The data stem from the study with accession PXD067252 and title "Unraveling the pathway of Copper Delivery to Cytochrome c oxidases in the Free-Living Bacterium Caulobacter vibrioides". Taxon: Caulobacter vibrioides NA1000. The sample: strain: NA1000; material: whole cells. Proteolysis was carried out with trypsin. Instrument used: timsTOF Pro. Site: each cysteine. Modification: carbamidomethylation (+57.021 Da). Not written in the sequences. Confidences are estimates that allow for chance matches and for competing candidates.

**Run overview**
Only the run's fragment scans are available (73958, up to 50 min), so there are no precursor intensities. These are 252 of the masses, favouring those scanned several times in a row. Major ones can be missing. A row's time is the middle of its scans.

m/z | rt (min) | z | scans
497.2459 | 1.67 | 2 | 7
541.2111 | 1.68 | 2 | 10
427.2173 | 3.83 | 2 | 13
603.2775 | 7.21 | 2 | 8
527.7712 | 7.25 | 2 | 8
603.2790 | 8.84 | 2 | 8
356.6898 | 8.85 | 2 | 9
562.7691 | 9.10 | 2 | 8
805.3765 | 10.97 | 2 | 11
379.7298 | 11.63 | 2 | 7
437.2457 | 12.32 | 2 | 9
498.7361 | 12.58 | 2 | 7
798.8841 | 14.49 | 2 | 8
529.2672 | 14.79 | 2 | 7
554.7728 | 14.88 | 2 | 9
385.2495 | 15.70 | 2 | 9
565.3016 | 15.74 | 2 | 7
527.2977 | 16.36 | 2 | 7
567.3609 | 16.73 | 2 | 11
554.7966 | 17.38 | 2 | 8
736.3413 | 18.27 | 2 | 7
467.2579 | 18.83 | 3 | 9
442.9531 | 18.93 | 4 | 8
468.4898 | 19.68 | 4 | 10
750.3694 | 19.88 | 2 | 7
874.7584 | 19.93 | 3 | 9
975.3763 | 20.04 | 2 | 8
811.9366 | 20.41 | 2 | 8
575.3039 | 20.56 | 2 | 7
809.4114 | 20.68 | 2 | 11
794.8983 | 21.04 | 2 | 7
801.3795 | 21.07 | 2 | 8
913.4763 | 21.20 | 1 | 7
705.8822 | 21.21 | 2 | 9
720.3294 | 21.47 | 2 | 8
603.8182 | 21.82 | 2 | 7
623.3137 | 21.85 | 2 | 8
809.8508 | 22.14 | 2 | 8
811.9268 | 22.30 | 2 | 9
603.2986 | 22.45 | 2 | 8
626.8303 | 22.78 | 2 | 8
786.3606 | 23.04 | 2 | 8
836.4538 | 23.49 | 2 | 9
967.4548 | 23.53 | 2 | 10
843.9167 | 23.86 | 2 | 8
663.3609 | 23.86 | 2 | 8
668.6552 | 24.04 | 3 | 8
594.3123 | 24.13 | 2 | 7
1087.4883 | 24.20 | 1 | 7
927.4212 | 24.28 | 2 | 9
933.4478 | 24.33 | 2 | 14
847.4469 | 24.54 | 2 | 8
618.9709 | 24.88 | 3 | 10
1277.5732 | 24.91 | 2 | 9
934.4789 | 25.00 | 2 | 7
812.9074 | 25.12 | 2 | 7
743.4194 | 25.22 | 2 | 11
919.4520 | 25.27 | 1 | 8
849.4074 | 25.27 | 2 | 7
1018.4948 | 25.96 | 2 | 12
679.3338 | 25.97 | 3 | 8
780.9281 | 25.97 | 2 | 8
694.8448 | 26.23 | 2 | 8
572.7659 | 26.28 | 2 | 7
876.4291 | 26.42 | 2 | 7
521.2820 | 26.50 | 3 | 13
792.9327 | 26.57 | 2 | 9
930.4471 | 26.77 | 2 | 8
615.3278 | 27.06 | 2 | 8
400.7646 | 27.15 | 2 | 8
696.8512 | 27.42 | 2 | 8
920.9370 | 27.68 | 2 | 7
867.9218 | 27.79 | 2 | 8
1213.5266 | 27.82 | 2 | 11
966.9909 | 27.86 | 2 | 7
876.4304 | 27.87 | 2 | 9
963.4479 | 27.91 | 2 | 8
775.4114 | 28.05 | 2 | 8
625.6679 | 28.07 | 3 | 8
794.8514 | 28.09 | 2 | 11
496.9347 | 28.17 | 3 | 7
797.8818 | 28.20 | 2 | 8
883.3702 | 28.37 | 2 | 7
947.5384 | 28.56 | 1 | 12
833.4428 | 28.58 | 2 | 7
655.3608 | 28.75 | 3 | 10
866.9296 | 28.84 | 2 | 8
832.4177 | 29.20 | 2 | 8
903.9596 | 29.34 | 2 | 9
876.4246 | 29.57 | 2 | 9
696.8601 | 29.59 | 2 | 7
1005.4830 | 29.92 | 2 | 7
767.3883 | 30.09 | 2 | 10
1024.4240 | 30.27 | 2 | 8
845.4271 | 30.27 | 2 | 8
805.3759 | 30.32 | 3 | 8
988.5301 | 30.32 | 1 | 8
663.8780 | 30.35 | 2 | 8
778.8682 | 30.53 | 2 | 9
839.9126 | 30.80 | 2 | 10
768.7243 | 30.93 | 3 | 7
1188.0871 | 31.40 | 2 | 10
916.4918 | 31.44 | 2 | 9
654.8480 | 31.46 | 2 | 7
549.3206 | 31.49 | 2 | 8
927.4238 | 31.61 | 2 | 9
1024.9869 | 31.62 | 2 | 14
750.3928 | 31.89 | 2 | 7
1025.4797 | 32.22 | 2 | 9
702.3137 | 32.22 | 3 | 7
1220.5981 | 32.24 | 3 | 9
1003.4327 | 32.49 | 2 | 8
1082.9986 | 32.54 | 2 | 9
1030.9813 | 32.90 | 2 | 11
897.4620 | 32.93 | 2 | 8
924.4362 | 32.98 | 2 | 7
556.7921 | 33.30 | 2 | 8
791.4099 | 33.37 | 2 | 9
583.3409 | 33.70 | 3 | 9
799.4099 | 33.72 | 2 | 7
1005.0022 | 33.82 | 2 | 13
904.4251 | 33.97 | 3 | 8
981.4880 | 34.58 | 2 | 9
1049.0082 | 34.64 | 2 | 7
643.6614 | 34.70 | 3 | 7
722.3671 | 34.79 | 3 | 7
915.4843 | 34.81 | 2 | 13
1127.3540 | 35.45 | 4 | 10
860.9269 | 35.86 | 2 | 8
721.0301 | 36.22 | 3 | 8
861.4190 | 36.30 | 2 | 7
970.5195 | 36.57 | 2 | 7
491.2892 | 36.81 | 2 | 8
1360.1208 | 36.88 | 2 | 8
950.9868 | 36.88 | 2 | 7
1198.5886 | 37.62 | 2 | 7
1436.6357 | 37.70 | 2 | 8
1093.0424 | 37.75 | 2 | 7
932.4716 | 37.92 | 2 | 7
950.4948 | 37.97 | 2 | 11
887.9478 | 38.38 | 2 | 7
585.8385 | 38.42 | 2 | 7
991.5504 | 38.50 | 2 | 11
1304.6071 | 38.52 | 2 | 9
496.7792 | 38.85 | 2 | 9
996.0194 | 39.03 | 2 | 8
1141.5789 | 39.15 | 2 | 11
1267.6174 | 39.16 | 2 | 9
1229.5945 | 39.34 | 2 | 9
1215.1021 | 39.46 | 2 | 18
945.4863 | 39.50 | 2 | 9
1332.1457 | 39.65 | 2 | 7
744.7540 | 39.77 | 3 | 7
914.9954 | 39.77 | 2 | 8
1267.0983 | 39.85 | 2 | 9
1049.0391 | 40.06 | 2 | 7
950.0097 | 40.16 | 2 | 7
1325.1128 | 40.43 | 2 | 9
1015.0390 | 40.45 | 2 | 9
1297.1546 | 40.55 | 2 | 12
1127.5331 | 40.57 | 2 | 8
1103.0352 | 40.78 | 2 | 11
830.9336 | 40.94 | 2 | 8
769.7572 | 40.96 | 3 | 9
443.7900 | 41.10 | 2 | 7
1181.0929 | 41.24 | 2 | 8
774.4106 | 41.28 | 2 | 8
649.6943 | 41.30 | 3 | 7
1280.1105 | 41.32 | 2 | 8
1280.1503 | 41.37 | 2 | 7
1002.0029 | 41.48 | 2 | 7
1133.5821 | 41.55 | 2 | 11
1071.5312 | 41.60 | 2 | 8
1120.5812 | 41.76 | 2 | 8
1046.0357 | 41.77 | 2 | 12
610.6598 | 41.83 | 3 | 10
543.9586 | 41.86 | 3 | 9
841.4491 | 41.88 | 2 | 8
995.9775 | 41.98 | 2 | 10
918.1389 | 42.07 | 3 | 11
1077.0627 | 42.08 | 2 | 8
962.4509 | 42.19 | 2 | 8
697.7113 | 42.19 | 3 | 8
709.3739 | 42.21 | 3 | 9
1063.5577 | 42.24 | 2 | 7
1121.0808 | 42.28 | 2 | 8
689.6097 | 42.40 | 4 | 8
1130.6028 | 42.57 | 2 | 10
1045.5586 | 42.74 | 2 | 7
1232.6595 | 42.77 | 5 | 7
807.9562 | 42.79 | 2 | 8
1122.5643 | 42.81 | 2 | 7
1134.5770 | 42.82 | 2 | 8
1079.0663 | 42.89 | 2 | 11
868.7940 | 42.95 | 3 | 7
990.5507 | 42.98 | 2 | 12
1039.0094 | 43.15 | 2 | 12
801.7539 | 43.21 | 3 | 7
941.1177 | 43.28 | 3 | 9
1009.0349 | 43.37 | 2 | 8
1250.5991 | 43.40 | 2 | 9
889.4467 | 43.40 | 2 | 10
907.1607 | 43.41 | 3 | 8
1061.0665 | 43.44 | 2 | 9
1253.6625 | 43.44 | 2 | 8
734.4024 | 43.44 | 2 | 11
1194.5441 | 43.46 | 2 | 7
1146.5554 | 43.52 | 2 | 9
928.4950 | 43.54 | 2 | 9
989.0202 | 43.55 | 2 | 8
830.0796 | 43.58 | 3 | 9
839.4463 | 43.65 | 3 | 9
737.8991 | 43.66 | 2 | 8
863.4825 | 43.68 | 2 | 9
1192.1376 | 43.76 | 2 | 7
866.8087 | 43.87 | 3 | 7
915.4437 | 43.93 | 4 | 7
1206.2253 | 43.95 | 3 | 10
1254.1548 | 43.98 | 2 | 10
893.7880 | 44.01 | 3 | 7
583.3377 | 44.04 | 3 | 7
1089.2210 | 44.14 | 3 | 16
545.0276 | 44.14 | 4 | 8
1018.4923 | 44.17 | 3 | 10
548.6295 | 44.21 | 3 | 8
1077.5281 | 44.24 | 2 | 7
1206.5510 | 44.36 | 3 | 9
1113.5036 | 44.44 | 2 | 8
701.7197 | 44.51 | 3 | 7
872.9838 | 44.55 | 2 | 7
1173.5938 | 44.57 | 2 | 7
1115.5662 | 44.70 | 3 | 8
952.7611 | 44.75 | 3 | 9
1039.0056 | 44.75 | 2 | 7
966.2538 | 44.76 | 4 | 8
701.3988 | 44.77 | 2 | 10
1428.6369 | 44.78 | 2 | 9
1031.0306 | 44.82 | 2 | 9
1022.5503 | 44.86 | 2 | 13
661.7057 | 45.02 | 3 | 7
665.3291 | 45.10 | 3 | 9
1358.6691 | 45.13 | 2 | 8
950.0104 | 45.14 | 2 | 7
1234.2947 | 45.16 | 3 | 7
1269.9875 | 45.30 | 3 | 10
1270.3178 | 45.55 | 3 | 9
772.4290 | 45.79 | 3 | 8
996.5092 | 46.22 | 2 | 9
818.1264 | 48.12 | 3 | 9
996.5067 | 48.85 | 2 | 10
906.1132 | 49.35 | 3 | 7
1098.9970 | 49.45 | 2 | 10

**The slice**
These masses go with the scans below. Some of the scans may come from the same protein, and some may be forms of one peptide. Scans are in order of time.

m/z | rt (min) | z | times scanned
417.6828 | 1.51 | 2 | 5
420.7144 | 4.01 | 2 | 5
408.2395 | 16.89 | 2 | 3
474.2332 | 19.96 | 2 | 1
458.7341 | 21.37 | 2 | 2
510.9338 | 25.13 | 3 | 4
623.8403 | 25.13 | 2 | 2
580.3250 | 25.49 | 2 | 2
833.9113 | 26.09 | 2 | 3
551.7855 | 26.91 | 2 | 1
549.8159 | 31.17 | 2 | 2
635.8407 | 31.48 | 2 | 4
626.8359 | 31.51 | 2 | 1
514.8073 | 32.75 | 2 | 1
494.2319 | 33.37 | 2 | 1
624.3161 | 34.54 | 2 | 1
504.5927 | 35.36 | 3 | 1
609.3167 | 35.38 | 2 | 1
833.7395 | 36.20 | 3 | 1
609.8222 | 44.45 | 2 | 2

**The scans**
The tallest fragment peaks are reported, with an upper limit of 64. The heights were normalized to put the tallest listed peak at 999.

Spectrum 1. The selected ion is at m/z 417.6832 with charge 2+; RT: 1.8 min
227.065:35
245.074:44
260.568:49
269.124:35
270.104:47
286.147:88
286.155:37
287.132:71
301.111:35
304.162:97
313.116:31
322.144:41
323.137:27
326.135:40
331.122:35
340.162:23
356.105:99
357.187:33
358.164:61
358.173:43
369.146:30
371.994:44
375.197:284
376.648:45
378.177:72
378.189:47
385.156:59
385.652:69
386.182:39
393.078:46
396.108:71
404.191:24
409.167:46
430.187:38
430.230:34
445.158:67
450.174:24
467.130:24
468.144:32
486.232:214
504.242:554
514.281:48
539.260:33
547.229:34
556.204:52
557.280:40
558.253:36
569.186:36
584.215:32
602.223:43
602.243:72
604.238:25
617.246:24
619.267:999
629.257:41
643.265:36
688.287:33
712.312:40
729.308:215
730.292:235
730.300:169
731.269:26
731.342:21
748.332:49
Ion assignments: y2 = 304.162; y3 = 375.197; y4 = 504.242; y5 = 619.267; b3 = 331.122; y2-H2O = 286.155; y2-NH3 = 287.132; y3-H2O = 357.187; y3-NH3 = 358.173; y4-H2O = 486.232; y5-NH3 = 602.243; y6-H2O = 729.308; y6-NH3 = 730.300; b3-H2O = 313.116; parent-NH3 2+ = 409.167; int DE-H2O = 227.065; int DE = 245.074; int DEAE = 445.158
Match: SQDEAER
Assignment confidence: firm, 98%

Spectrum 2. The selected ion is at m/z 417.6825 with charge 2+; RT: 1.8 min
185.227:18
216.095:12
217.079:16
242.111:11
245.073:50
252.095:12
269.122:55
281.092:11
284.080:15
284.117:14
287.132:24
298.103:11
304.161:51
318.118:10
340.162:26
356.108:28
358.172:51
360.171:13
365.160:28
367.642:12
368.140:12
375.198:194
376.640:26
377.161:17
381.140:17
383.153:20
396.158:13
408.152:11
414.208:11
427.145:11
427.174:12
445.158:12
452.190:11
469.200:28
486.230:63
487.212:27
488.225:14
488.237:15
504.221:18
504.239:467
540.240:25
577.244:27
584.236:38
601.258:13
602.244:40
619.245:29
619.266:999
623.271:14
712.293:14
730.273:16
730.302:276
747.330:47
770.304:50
The same precursor as scan 1 and at about the same time. The peaks in common include that scan's y2, y3, y4 and y5.
Ion assignments: y2 = 304.161; y3 = 375.198; y4 = 504.239; y5 = 619.266; y6 = 747.330; b2 = 216.095; y2-NH3 = 287.132; y3-NH3 = 358.172; y4-H2O = 486.230; y4-NH3 = 487.212; y5-H2O = 601.258; y5-NH3 = 602.244; y6-NH3 = 730.302; y6-H2O 2+ = 365.160; int DEAE = 445.158
Match: SQDEAER
Assignment confidence: firm, 99%

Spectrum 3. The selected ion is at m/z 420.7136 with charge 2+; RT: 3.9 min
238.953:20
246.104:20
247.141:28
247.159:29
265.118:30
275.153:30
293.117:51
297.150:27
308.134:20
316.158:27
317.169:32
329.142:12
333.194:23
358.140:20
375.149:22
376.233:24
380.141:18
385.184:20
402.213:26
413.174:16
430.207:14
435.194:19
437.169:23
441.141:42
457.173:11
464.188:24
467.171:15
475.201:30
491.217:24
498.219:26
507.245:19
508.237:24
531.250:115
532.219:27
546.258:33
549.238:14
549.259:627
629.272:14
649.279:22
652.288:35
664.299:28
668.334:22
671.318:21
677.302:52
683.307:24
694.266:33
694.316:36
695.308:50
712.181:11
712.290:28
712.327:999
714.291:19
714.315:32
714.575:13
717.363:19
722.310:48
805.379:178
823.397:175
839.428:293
Ion assignments: y3 = 333.194; y5 = 549.259; y6 = 712.327; b4 = 508.237; y3-NH3 = 316.158; y4-H2O = 402.213; y5-H2O = 531.250; y6-H2O = 694.316; y6-NH3 = 695.308; b4-NH3 = 491.217; b6-NH3 = 649.279; int ESSA = 375.149
Match: KYESSAR
Assignment confidence: fair, 75%

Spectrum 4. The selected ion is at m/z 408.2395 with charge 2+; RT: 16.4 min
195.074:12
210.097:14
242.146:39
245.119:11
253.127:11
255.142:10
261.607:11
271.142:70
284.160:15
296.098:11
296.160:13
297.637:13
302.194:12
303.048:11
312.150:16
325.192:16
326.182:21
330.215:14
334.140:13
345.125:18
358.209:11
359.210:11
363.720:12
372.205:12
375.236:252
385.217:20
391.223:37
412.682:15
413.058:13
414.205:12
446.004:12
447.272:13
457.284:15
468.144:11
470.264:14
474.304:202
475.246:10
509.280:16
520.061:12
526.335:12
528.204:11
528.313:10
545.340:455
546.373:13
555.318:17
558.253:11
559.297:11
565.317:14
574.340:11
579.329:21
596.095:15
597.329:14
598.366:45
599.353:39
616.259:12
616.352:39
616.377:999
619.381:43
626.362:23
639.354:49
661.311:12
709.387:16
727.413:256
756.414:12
Ion assignments: y3 = 375.236; y4 = 474.304; y5 = 545.340; y6 = 616.377; b3 = 271.142; y3-NH3 = 358.209; y5-NH3 = 528.313; y6-H2O = 598.366; y6-NH3 = 599.353; y7-NH3 = 727.413; y7-H2O 2+ = 363.720; b3-H2O = 253.127
Match: AQAAVISR
Assignment confidence: firm, 99%

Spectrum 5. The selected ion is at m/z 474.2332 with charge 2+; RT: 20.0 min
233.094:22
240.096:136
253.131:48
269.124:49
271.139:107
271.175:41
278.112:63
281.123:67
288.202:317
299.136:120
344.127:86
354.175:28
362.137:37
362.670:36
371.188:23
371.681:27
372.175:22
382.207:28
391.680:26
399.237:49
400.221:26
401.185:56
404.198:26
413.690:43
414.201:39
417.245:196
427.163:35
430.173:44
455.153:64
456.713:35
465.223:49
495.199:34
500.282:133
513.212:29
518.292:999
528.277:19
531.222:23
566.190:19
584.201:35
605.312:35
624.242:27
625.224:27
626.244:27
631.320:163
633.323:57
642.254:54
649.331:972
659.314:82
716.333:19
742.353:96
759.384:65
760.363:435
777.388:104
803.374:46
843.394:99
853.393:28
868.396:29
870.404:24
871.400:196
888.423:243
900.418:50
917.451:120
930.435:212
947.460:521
Ion assignments: y2 = 288.202; y3 = 417.245; y4 = 518.292; y5 = 649.331; y6 = 777.388; b3 = 299.136; b4 = 430.173; b5 = 531.222; y2-NH3 = 271.175; y3-H2O = 399.237; y3-NH3 = 400.221; y4-H2O = 500.282; y5-H2O = 631.320; y6-H2O = 759.384; y6-NH3 = 760.363; y7-NH3 = 843.394; b3-H2O = 281.123; b5-H2O = 513.212; b6-H2O = 642.254; a3 = 271.139; parent-H2O 2+ = 465.223; parent = 947.460; int MT = 233.094; int MTE-H2O = 344.127; int MTE = 362.137
Match: ST(-h2o)QMTELR
Assignment confidence: fair, 65%
Other candidates: S(-h2o)TQMTELR (speculative, 25%)
Localization is not certain.

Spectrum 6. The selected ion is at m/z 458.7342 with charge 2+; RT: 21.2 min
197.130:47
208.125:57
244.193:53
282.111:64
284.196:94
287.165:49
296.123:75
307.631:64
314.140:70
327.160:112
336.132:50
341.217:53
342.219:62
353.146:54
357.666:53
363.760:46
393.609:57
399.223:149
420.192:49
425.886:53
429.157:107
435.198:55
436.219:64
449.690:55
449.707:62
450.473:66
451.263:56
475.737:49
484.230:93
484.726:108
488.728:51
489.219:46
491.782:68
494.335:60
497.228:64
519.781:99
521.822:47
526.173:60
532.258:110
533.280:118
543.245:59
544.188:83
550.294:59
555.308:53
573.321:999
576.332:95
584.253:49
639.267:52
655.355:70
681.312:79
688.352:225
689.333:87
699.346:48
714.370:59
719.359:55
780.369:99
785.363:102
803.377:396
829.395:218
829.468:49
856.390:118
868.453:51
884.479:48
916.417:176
Ion assignments: y5 = 573.321; y5 2+ = 287.165; y6 = 688.352; y7 = 803.377; y5-H2O = 555.308; y7-H2O = 785.363; b6-H2O = 639.267
Match: IDDPSELK
Assignment confidence: good, 90%

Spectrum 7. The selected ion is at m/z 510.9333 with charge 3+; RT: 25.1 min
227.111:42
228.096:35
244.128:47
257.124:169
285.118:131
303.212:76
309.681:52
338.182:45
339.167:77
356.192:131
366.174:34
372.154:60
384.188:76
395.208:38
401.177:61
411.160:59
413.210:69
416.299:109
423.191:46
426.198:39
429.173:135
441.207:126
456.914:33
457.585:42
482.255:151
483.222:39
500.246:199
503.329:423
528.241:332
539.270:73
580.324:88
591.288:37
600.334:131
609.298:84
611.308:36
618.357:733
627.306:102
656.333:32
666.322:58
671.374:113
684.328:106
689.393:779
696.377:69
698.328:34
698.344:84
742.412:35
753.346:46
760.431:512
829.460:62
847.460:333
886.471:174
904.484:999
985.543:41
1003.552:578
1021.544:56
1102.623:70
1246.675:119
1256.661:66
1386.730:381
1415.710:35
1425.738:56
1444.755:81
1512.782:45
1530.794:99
Ion assignments: y2 = 303.212; y3 = 416.299; y4 = 503.329; y5 = 618.357; y5 2+ = 309.681; y6 = 689.393; y7 = 760.431; y8 = 847.460; y9 = 904.484; y10 = 1003.552; y11 = 1102.623; y12 2+ = 580.324; y13 = 1246.675; y15 = 1386.730; b4 = 285.118; b5 = 372.154; b6 = 429.173; b7 = 528.241; b8 = 627.306; b9 = 684.328; y7-H2O = 742.412; y8-H2O = 829.460; y9-H2O = 886.471; y10-H2O = 985.543; y16-H2O = 1425.738; b6-H2O = 411.160; b8-H2O = 609.298; b9-H2O = 666.322; b10-H2O = 753.346; a4 = 257.124; a6 = 401.177; a7 = 500.246; a9 = 656.333; parent = 1530.794; int S(-h2o)AS = 228.096; int SGV = 244.128
Match: SGS(-h2o)ASGVVGSAADSLKR
Assignment confidence: tentative, 40%
Other candidates: S(-h2o)GSASGVVGSAADSLKR (speculative, 35%); SGSAS(-h2o)GVVGSAADSLKR (speculative, 10%)
Localization is not certain.

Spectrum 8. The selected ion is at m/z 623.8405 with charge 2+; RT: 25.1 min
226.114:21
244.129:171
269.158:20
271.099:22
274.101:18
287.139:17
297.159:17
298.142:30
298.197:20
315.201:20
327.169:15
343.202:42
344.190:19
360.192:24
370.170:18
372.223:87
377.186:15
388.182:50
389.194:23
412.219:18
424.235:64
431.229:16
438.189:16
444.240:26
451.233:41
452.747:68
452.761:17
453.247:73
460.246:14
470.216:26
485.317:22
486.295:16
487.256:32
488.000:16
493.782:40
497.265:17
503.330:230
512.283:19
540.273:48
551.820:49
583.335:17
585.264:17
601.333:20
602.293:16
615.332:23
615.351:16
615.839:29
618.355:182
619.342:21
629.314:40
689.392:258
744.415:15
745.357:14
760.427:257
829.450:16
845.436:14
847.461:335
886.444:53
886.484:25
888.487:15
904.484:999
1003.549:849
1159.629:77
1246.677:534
Ion assignments: y4 = 503.330; y5 = 618.355; y6 = 689.392; y7 = 760.427; y8 = 847.461; y8 2+ = 424.235; y9 = 904.484; y9 2+ = 452.747; y10 = 1003.549; y11 2+ = 551.820; y12 = 1159.629; b3 = 244.129; b4 = 343.202; b6 = 487.256; y4-H2O = 485.317; y4-NH3 = 486.295; y5-NH3 = 601.333; y8-H2O = 829.450; y9-H2O = 886.484; b3-H2O = 226.114; b7-H2O = 540.273; a4 = 315.201; parent-NH3 2+ = 615.332; parent = 1246.677; int ADS = 274.101; y9 2+ 13C = 453.247; parent-NH3 2+ 13C = 615.839
Match: SGVVGSAADSLKR
Assignment confidence: firm, 99%

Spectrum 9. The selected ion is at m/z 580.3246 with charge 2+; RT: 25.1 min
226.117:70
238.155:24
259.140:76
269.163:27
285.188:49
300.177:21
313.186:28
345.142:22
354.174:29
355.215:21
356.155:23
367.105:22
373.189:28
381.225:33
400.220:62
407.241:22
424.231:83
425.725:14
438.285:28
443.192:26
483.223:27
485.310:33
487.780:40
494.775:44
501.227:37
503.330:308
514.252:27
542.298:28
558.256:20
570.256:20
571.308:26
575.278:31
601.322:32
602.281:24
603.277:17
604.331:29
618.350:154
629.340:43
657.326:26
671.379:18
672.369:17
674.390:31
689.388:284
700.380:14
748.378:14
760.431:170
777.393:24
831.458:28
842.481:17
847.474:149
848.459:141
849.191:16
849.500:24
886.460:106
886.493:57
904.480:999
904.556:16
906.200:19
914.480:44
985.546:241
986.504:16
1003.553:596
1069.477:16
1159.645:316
Compared with scan 8, this peptide measures about 87.03 Da lighter. The peaks in common include scan 8's y4, y5, y6, y7, y8, y8 2+, y9 and y10. Shifted by that mass: scan 8's b6 to 400.220 (b5 here).
Ion assignments: y4 = 503.330; y5 = 618.350; y6 = 689.388; y7 = 760.431; y8 = 847.474; y8 2+ = 424.231; y9 = 904.480; y10 = 1003.553; b4 = 313.186; b5 = 400.220; b7 = 542.298; b8 = 657.326; b11 = 985.546; y4-H2O = 485.310; y5-NH3 = 601.322; y6-H2O = 671.379; y6-NH3 = 672.369; y9-H2O = 886.460; b3-H2O = 238.155; parent = 1159.645; int SAAD = 345.142
Match: GVVGSAADSLKR
Assignment confidence: firm, 99%

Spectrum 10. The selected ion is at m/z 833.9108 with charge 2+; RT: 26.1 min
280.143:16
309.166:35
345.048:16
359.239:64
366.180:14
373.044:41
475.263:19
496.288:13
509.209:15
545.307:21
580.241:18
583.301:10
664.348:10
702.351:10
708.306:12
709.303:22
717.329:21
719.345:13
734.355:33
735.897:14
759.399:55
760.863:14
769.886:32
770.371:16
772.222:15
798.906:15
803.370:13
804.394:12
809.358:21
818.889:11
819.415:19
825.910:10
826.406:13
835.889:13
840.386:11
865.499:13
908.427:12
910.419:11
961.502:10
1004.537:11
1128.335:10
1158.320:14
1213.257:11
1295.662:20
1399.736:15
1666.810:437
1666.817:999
Ion assignments: y3 = 359.239; y5 = 545.307; y7 = 759.399; y14 2+ = 734.355; y15 2+ = 769.886; b6 = 509.209; b7 = 580.241; b8 = 708.306; b9 = 809.358; b10 = 908.427; y15-H2O 2+ = 760.863; parent = 1666.817
Match: GAAHDGAQTVVDAN(deam)ALR
Assignment confidence: good, 90%

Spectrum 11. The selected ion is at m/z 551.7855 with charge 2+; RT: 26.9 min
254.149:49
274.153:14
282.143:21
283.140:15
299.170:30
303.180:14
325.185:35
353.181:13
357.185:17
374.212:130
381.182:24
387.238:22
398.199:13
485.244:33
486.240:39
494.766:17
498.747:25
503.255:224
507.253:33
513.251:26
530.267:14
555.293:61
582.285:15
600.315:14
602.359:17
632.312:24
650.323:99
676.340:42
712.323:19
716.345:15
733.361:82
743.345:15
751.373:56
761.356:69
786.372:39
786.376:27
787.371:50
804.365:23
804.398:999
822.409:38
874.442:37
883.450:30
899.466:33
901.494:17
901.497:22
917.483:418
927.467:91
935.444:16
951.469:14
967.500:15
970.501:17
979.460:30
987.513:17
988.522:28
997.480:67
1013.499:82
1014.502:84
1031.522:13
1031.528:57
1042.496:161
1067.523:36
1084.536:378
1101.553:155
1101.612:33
Ion assignments: y2 = 303.180; y3 = 374.212; y4 = 503.255; y5 = 650.323; y6 = 733.361; y7 = 804.398; y8 = 917.483; y9 = 1031.528; b3 = 299.170; b6 = 600.315; y3-NH3 = 357.185; y4-H2O = 485.244; y5-H2O = 632.312; y7-NH3 = 787.371; y8-H2O = 899.466; y9-NH3 = 1014.502; y9-H2O 2+ = 507.253; b3-NH3 = 282.143; b4-NH3 = 353.181; b7-NH3 = 712.323
Match: ANLAT(-h2o)FEAQR
Assignment confidence: good, 85%

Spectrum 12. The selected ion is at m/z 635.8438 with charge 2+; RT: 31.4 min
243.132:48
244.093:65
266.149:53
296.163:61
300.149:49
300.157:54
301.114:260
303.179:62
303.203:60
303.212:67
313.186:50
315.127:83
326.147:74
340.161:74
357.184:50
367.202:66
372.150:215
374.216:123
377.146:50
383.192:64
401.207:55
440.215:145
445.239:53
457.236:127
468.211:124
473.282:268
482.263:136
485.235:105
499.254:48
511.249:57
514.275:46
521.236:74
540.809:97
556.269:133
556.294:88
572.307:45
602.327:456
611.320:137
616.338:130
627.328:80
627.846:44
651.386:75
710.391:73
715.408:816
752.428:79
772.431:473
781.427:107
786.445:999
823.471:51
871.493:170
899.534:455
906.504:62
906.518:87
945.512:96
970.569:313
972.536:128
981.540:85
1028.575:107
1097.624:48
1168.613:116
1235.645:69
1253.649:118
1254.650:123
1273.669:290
Ion assignments: y2 = 303.179; y3 = 374.216; y4 = 473.282; y5 = 602.327; y6 = 715.408; y7 = 786.445; y8 = 899.534; y9 = 970.569; b3 = 301.114; b4 = 372.150; b5 = 485.235; b6 = 556.269; y3-NH3 = 357.184; y10-H2O 2+ = 540.809; b5-NH3 = 468.211; a5 = 457.236; parent-NH3 2+ = 627.328; int LE = 243.132; int DQ = 244.093; int EVA = 300.157; int QAL = 313.186; int DQA = 315.127
Match: GDQALALEVAQR
Assignment confidence: firm, 99%

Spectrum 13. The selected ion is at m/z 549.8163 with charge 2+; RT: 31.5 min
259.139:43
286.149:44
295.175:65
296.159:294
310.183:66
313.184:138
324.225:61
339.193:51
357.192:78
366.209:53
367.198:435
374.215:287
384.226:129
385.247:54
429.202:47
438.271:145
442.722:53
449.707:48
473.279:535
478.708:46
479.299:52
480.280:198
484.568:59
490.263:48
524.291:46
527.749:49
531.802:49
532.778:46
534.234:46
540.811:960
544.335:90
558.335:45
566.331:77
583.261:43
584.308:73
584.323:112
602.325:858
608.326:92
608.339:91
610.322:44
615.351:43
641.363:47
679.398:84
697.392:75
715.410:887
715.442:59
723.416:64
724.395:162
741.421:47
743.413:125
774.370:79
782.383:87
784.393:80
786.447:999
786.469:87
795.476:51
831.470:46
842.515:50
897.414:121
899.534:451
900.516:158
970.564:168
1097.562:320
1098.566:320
Compared with scan 12, this peptide measures about 172.06 Da lighter. Recurring here: scan 12's y3, y4, y5, y6, y7, y8 and y9. Moved by the same mass: that scan's b5 to 313.184 (b3 here).
Ion assignments: y3 = 374.215; y4 = 473.279; y5 = 602.325; y6 = 715.410; y7 = 786.447; y8 = 899.534; y9 = 970.564; b3 = 313.184; b4 = 384.226; y2-NH3 = 286.149; y3-NH3 = 357.192; y5-H2O = 584.308; y6-H2O = 697.392; b3-H2O = 295.175; b3-NH3 = 296.159; b4-H2O = 366.209; b4-NH3 = 367.198; b5-H2O = 479.299; b5-NH3 = 480.280; b6-H2O = 608.339; parent-H2O 2+ = 540.811
Match: QALALEVAQR
Assignment confidence: firm, 99%

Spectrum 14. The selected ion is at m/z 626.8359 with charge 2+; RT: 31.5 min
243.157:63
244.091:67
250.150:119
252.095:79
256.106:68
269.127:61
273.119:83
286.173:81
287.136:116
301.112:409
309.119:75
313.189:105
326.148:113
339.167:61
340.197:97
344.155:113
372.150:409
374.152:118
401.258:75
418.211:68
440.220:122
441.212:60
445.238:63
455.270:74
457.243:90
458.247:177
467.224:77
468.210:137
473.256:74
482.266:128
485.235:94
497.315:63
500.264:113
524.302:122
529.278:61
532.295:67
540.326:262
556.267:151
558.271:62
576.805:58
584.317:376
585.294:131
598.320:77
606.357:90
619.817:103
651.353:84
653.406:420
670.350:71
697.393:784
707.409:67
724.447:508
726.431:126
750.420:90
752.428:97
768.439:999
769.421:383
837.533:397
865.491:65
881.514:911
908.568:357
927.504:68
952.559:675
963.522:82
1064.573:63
Ion assignments: y5 = 584.317; y6 = 697.393; y7 = 768.439; y8 = 881.514; y9 = 952.559; y11 2+ = 598.320; b3 = 301.112; b4 = 372.150; b5 = 485.235; b6 = 556.267; y4-H2O = 455.270; y6-H2O 2+ = 340.197; y7-H2O = 750.420; y10-NH3 2+ = 532.295; b5-H2O = 467.224; b5-NH3 = 468.210; b7-H2O = 651.353; a3 = 273.119; a4 = 344.155; int DQ = 244.091
Match: GDQALALE(-h2o)VAQR
Assignment confidence: tentative, 45%

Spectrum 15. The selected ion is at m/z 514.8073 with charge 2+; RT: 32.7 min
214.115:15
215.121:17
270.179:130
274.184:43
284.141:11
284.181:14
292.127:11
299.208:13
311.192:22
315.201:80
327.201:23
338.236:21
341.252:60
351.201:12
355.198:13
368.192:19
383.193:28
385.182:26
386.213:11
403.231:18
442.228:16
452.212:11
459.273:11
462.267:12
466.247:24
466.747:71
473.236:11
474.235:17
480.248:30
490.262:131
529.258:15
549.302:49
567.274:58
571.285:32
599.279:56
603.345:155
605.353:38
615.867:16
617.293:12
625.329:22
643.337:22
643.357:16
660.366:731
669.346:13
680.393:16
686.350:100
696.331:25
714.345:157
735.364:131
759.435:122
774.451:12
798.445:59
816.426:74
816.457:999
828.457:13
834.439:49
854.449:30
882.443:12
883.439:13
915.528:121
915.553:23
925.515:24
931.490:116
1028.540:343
Ion assignments: y2 = 274.184; y3 = 403.231; y4 = 490.262; y5 = 603.345; y6 = 660.366; y7 = 759.435; y8 = 816.457; y9 = 915.528; b3 = 270.179; y4-NH3 = 473.236; y6-NH3 = 643.337; y8-H2O = 798.445; int GVGL = 327.201
Match: LVGVGLSEVR
Assignment confidence: firm, 99%

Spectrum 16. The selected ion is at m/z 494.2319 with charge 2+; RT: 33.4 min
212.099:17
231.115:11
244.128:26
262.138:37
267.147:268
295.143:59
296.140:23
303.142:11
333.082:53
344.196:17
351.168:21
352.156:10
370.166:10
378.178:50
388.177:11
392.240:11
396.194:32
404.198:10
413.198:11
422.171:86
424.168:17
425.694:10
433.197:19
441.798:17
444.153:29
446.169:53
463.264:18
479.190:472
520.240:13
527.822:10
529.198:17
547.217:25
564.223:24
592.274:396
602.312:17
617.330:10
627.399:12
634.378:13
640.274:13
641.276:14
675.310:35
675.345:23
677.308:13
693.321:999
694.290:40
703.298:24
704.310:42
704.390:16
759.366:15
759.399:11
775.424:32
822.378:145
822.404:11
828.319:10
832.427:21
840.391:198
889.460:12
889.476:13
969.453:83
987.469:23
Ion assignments: y2 = 262.138; y3 = 422.171; y4 = 479.190; y5 = 592.274; y6 = 693.321; y7 = 840.391; b2 = 295.143; b3 = 396.194; y2-H2O = 244.128; y6-H2O = 675.310; y7-H2O = 822.378; b3-H2O = 378.178; a2 = 267.147; int LGCD = 446.169
Match: FFTLGCDK
Assignment confidence: firm, 99%

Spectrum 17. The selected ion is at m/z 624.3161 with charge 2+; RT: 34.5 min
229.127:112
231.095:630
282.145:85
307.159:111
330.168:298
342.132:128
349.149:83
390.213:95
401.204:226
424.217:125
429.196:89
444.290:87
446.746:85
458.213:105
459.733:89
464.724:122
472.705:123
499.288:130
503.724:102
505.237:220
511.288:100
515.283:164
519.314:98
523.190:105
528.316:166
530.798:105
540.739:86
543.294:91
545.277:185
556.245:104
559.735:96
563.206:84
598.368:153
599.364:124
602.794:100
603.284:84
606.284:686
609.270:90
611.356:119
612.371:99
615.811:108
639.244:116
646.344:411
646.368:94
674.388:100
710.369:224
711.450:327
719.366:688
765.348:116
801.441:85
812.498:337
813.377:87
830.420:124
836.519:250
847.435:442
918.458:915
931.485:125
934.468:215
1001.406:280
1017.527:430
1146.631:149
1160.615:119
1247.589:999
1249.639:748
Ion assignments: y3 = 390.213; y4 = 505.237; y5 = 606.284; y6 = 719.366; y7 = 847.435; y7 2+ = 424.217; y8 = 918.458; y8 2+ = 459.733; y9 = 1017.527; b2 = 231.095; b3 = 330.168; b4 = 401.204; parent-NH3 2+ = 615.811
Match: TEVAQLTDQSR
Assignment confidence: firm, 99%

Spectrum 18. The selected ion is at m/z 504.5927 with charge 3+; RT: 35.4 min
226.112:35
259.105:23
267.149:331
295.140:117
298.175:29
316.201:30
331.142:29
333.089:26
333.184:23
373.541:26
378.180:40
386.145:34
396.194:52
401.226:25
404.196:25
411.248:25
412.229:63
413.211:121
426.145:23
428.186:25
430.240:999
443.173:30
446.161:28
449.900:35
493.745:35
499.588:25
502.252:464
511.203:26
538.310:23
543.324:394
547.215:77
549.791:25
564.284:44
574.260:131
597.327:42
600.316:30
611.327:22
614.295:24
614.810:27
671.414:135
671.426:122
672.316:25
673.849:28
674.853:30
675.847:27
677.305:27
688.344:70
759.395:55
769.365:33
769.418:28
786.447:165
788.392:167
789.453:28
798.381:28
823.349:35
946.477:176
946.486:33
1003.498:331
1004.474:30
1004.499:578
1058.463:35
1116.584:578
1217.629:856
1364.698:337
Relative to scan 16, this peptide measures about 524.31 Da heavier. Shared peaks include scan 16's b3. Moved by the same mass: that scan's y2 to 786.447 (y7 here), y3 to 946.477 (y8 here), y4 to 1003.498 (y9 here), y5 to 1116.584 (y10 here), y6 to 1217.629 (y11 here).
Ion assignments: y3 = 333.184; y4 = 430.240; y5 = 543.324; y7 = 786.447; y8 = 946.477; y9 = 1003.498; y9 2+ = 502.252; y10 = 1116.584; y11 = 1217.629; y12 = 1364.698; b3 = 396.194; y4-H2O = 412.229; y4-NH3 = 413.211; y7-NH3 = 769.418; y10-H2O 2+ = 549.791; y11-H2O 2+ = 600.316; y12-H2O 2+ = 673.849; b3-H2O = 378.180; b7-H2O = 823.349; a2 = 267.149; int LPS = 298.175; int LGC = 331.142
Match: FFTLGCDKLPSAR
Assignment confidence: firm, 99%

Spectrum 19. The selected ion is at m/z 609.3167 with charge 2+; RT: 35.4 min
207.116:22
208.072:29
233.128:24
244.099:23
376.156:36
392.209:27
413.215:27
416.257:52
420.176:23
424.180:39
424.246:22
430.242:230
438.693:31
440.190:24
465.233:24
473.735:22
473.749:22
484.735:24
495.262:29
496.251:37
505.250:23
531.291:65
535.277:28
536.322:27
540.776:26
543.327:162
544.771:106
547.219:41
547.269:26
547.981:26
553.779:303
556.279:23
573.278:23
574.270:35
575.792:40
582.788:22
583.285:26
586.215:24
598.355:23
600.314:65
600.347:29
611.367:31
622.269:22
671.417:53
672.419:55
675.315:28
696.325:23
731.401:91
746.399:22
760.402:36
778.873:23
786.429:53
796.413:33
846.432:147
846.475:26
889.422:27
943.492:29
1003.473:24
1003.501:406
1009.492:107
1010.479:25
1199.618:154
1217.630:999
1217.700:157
Against scan 18, the neutral mass is about 294.14 Da lighter. The peaks in common include that scan's y4, y5 and y9.
Ion assignments: y4 = 430.242; y5 = 543.327; y6 = 671.417; y9 = 1003.501; b5 = 547.219; b6 = 675.315; y4-NH3 = 413.215; y8-NH3 2+ = 465.233; parent-H2O 2+ = 600.314; parent = 1217.630
Match: TLGCDKLPSAR
Assignment confidence: firm, 99%

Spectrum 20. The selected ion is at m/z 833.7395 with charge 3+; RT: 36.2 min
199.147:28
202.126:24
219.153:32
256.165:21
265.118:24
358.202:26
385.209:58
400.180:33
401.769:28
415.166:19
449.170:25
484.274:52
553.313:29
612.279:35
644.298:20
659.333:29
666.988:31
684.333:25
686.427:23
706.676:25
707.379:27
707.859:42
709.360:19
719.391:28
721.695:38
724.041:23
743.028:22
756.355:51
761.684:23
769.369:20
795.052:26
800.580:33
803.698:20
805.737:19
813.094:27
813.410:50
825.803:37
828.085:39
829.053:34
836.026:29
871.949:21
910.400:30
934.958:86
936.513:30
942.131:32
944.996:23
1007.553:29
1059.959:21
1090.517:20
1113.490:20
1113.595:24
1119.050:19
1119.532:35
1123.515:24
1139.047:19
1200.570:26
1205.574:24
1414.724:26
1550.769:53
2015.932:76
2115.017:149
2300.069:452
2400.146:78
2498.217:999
Ion assignments: y8 = 936.513; y9 = 1007.553; y14 = 1550.769; y17 2+ = 934.958; y18 = 2015.932; y19 = 2115.017; y22 = 2400.146; y22 2+ = 1200.570; b2 = 199.147; b3 = 256.165; b4 = 385.209; b5 = 484.274
Match: VVGEVM(ox)GNFHPHGDASIYDALVR
Assignment confidence: good, 90%

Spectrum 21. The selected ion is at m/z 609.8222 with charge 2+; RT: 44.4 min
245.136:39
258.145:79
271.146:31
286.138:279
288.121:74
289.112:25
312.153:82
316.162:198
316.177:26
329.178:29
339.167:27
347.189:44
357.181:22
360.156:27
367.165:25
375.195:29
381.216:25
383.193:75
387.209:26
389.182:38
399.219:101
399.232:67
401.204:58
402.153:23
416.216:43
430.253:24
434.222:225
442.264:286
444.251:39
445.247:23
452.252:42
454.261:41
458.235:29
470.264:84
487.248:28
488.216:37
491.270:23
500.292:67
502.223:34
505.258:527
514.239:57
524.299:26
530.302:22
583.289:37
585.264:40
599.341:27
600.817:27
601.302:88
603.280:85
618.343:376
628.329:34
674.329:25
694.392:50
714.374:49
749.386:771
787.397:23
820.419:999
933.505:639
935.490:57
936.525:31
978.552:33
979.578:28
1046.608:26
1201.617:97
Ion assignments: y3 = 347.189; y4 = 434.222; y5 = 505.258; y6 = 618.343; y7 = 749.386; y7 2+ = 375.195; y8 = 820.419; y9 = 933.505; y10 = 1046.608; b3 = 286.138; b4 = 399.219; b5 = 470.264; b6 = 601.302; b7 = 714.374; y3-H2O = 329.178; y4-H2O = 416.216; y5-H2O = 487.248; b4-H2O = 381.216; b5-H2O = 452.252; b6-H2O = 583.289; a3 = 258.145; a5 = 442.264; parent-H2O 2+ = 600.817; int LASE = 401.204
Match: DGILAMLASEAK
Assignment confidence: firm, 99%

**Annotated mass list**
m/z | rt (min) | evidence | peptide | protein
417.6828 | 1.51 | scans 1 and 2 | SQDEAER | rplI
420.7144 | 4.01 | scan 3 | KYESSAR (uncertain) | PspA/IM30 family regulatory protein (A0A0H3CC43), if the peptide is right
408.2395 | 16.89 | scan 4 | AQAAVISR | PspA/IM30 family regulatory protein (A0A0H3CC43)
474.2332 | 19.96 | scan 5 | ST(-h2o)QMTELR (site uncertain) | PspA/IM30 family regulatory protein (A0A0H3CC43)
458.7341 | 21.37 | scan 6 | IDDPSELK | parC
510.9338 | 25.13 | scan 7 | SGS(-h2o)ASGVVGSAADSLKR (site uncertain) | PspA/IM30 family regulatory protein (A0A0H3CC43)
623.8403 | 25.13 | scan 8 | SGVVGSAADSLKR | PspA/IM30 family regulatory protein (A0A0H3CC43)
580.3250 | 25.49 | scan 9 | GVVGSAADSLKR | PspA/IM30 family regulatory protein (A0A0H3CC43)
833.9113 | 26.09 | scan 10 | GAAHDGAQTVVDAN(deam)ALR | PspA/IM30 family regulatory protein (A0A0H3CC43)
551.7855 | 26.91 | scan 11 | ANLAT(-h2o)FEAQR | rplI
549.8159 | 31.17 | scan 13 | QALALEVAQR | PspA/IM30 family regulatory protein (A0A0H3CC43)
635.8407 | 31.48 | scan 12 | GDQALALEVAQR | PspA/IM30 family regulatory protein (A0A0H3CC43)
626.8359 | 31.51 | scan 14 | GDQALALE(-h2o)VAQR (only a guess) | PspA/IM30 family regulatory protein (A0A0H3CC43), if the peptide is right
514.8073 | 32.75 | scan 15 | LVGVGLSEVR | parC
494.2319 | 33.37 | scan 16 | FFTLGCDK | parC
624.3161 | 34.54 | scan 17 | TEVAQLTDQSR | PspA/IM30 family regulatory protein (A0A0H3CC43)
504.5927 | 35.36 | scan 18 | FFTLGCDKLPSAR | parC
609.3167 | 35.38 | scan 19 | TLGCDKLPSAR | parC
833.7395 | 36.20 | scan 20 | VVGEVM(ox)GNFHPHGDASIYDALVR | parC
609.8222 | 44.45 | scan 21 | DGILAMLASEAK | parC

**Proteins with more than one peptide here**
- Scans 1, 2 and 11: 2 peptides of Large ribosomal subunit protein bL9 (rplI, B8GVN4). These scans cover residues 42-51 and 147-153 of its 194 residues.
- Scans 4, 5, 7, 8, 9, 10, 12, 13 and 17: 9 peptides of PspA/IM30 family regulatory protein (CCNA_02447, A0A0H3CC43). These scans cover residues 13-29, 61-71, 84-95, 107-114 and 150-174 of its 252 residues. Scans 3 and 14 may belong here too.
- Scans 6, 15, 16, 18, 19, 20 and 21: 7 peptides of DNA topoisomerase 4 subunit A (parC, O54478). These scans cover residues 79-101, 460-471, 475-484, 546-553 and 581-593 of its 759 residues.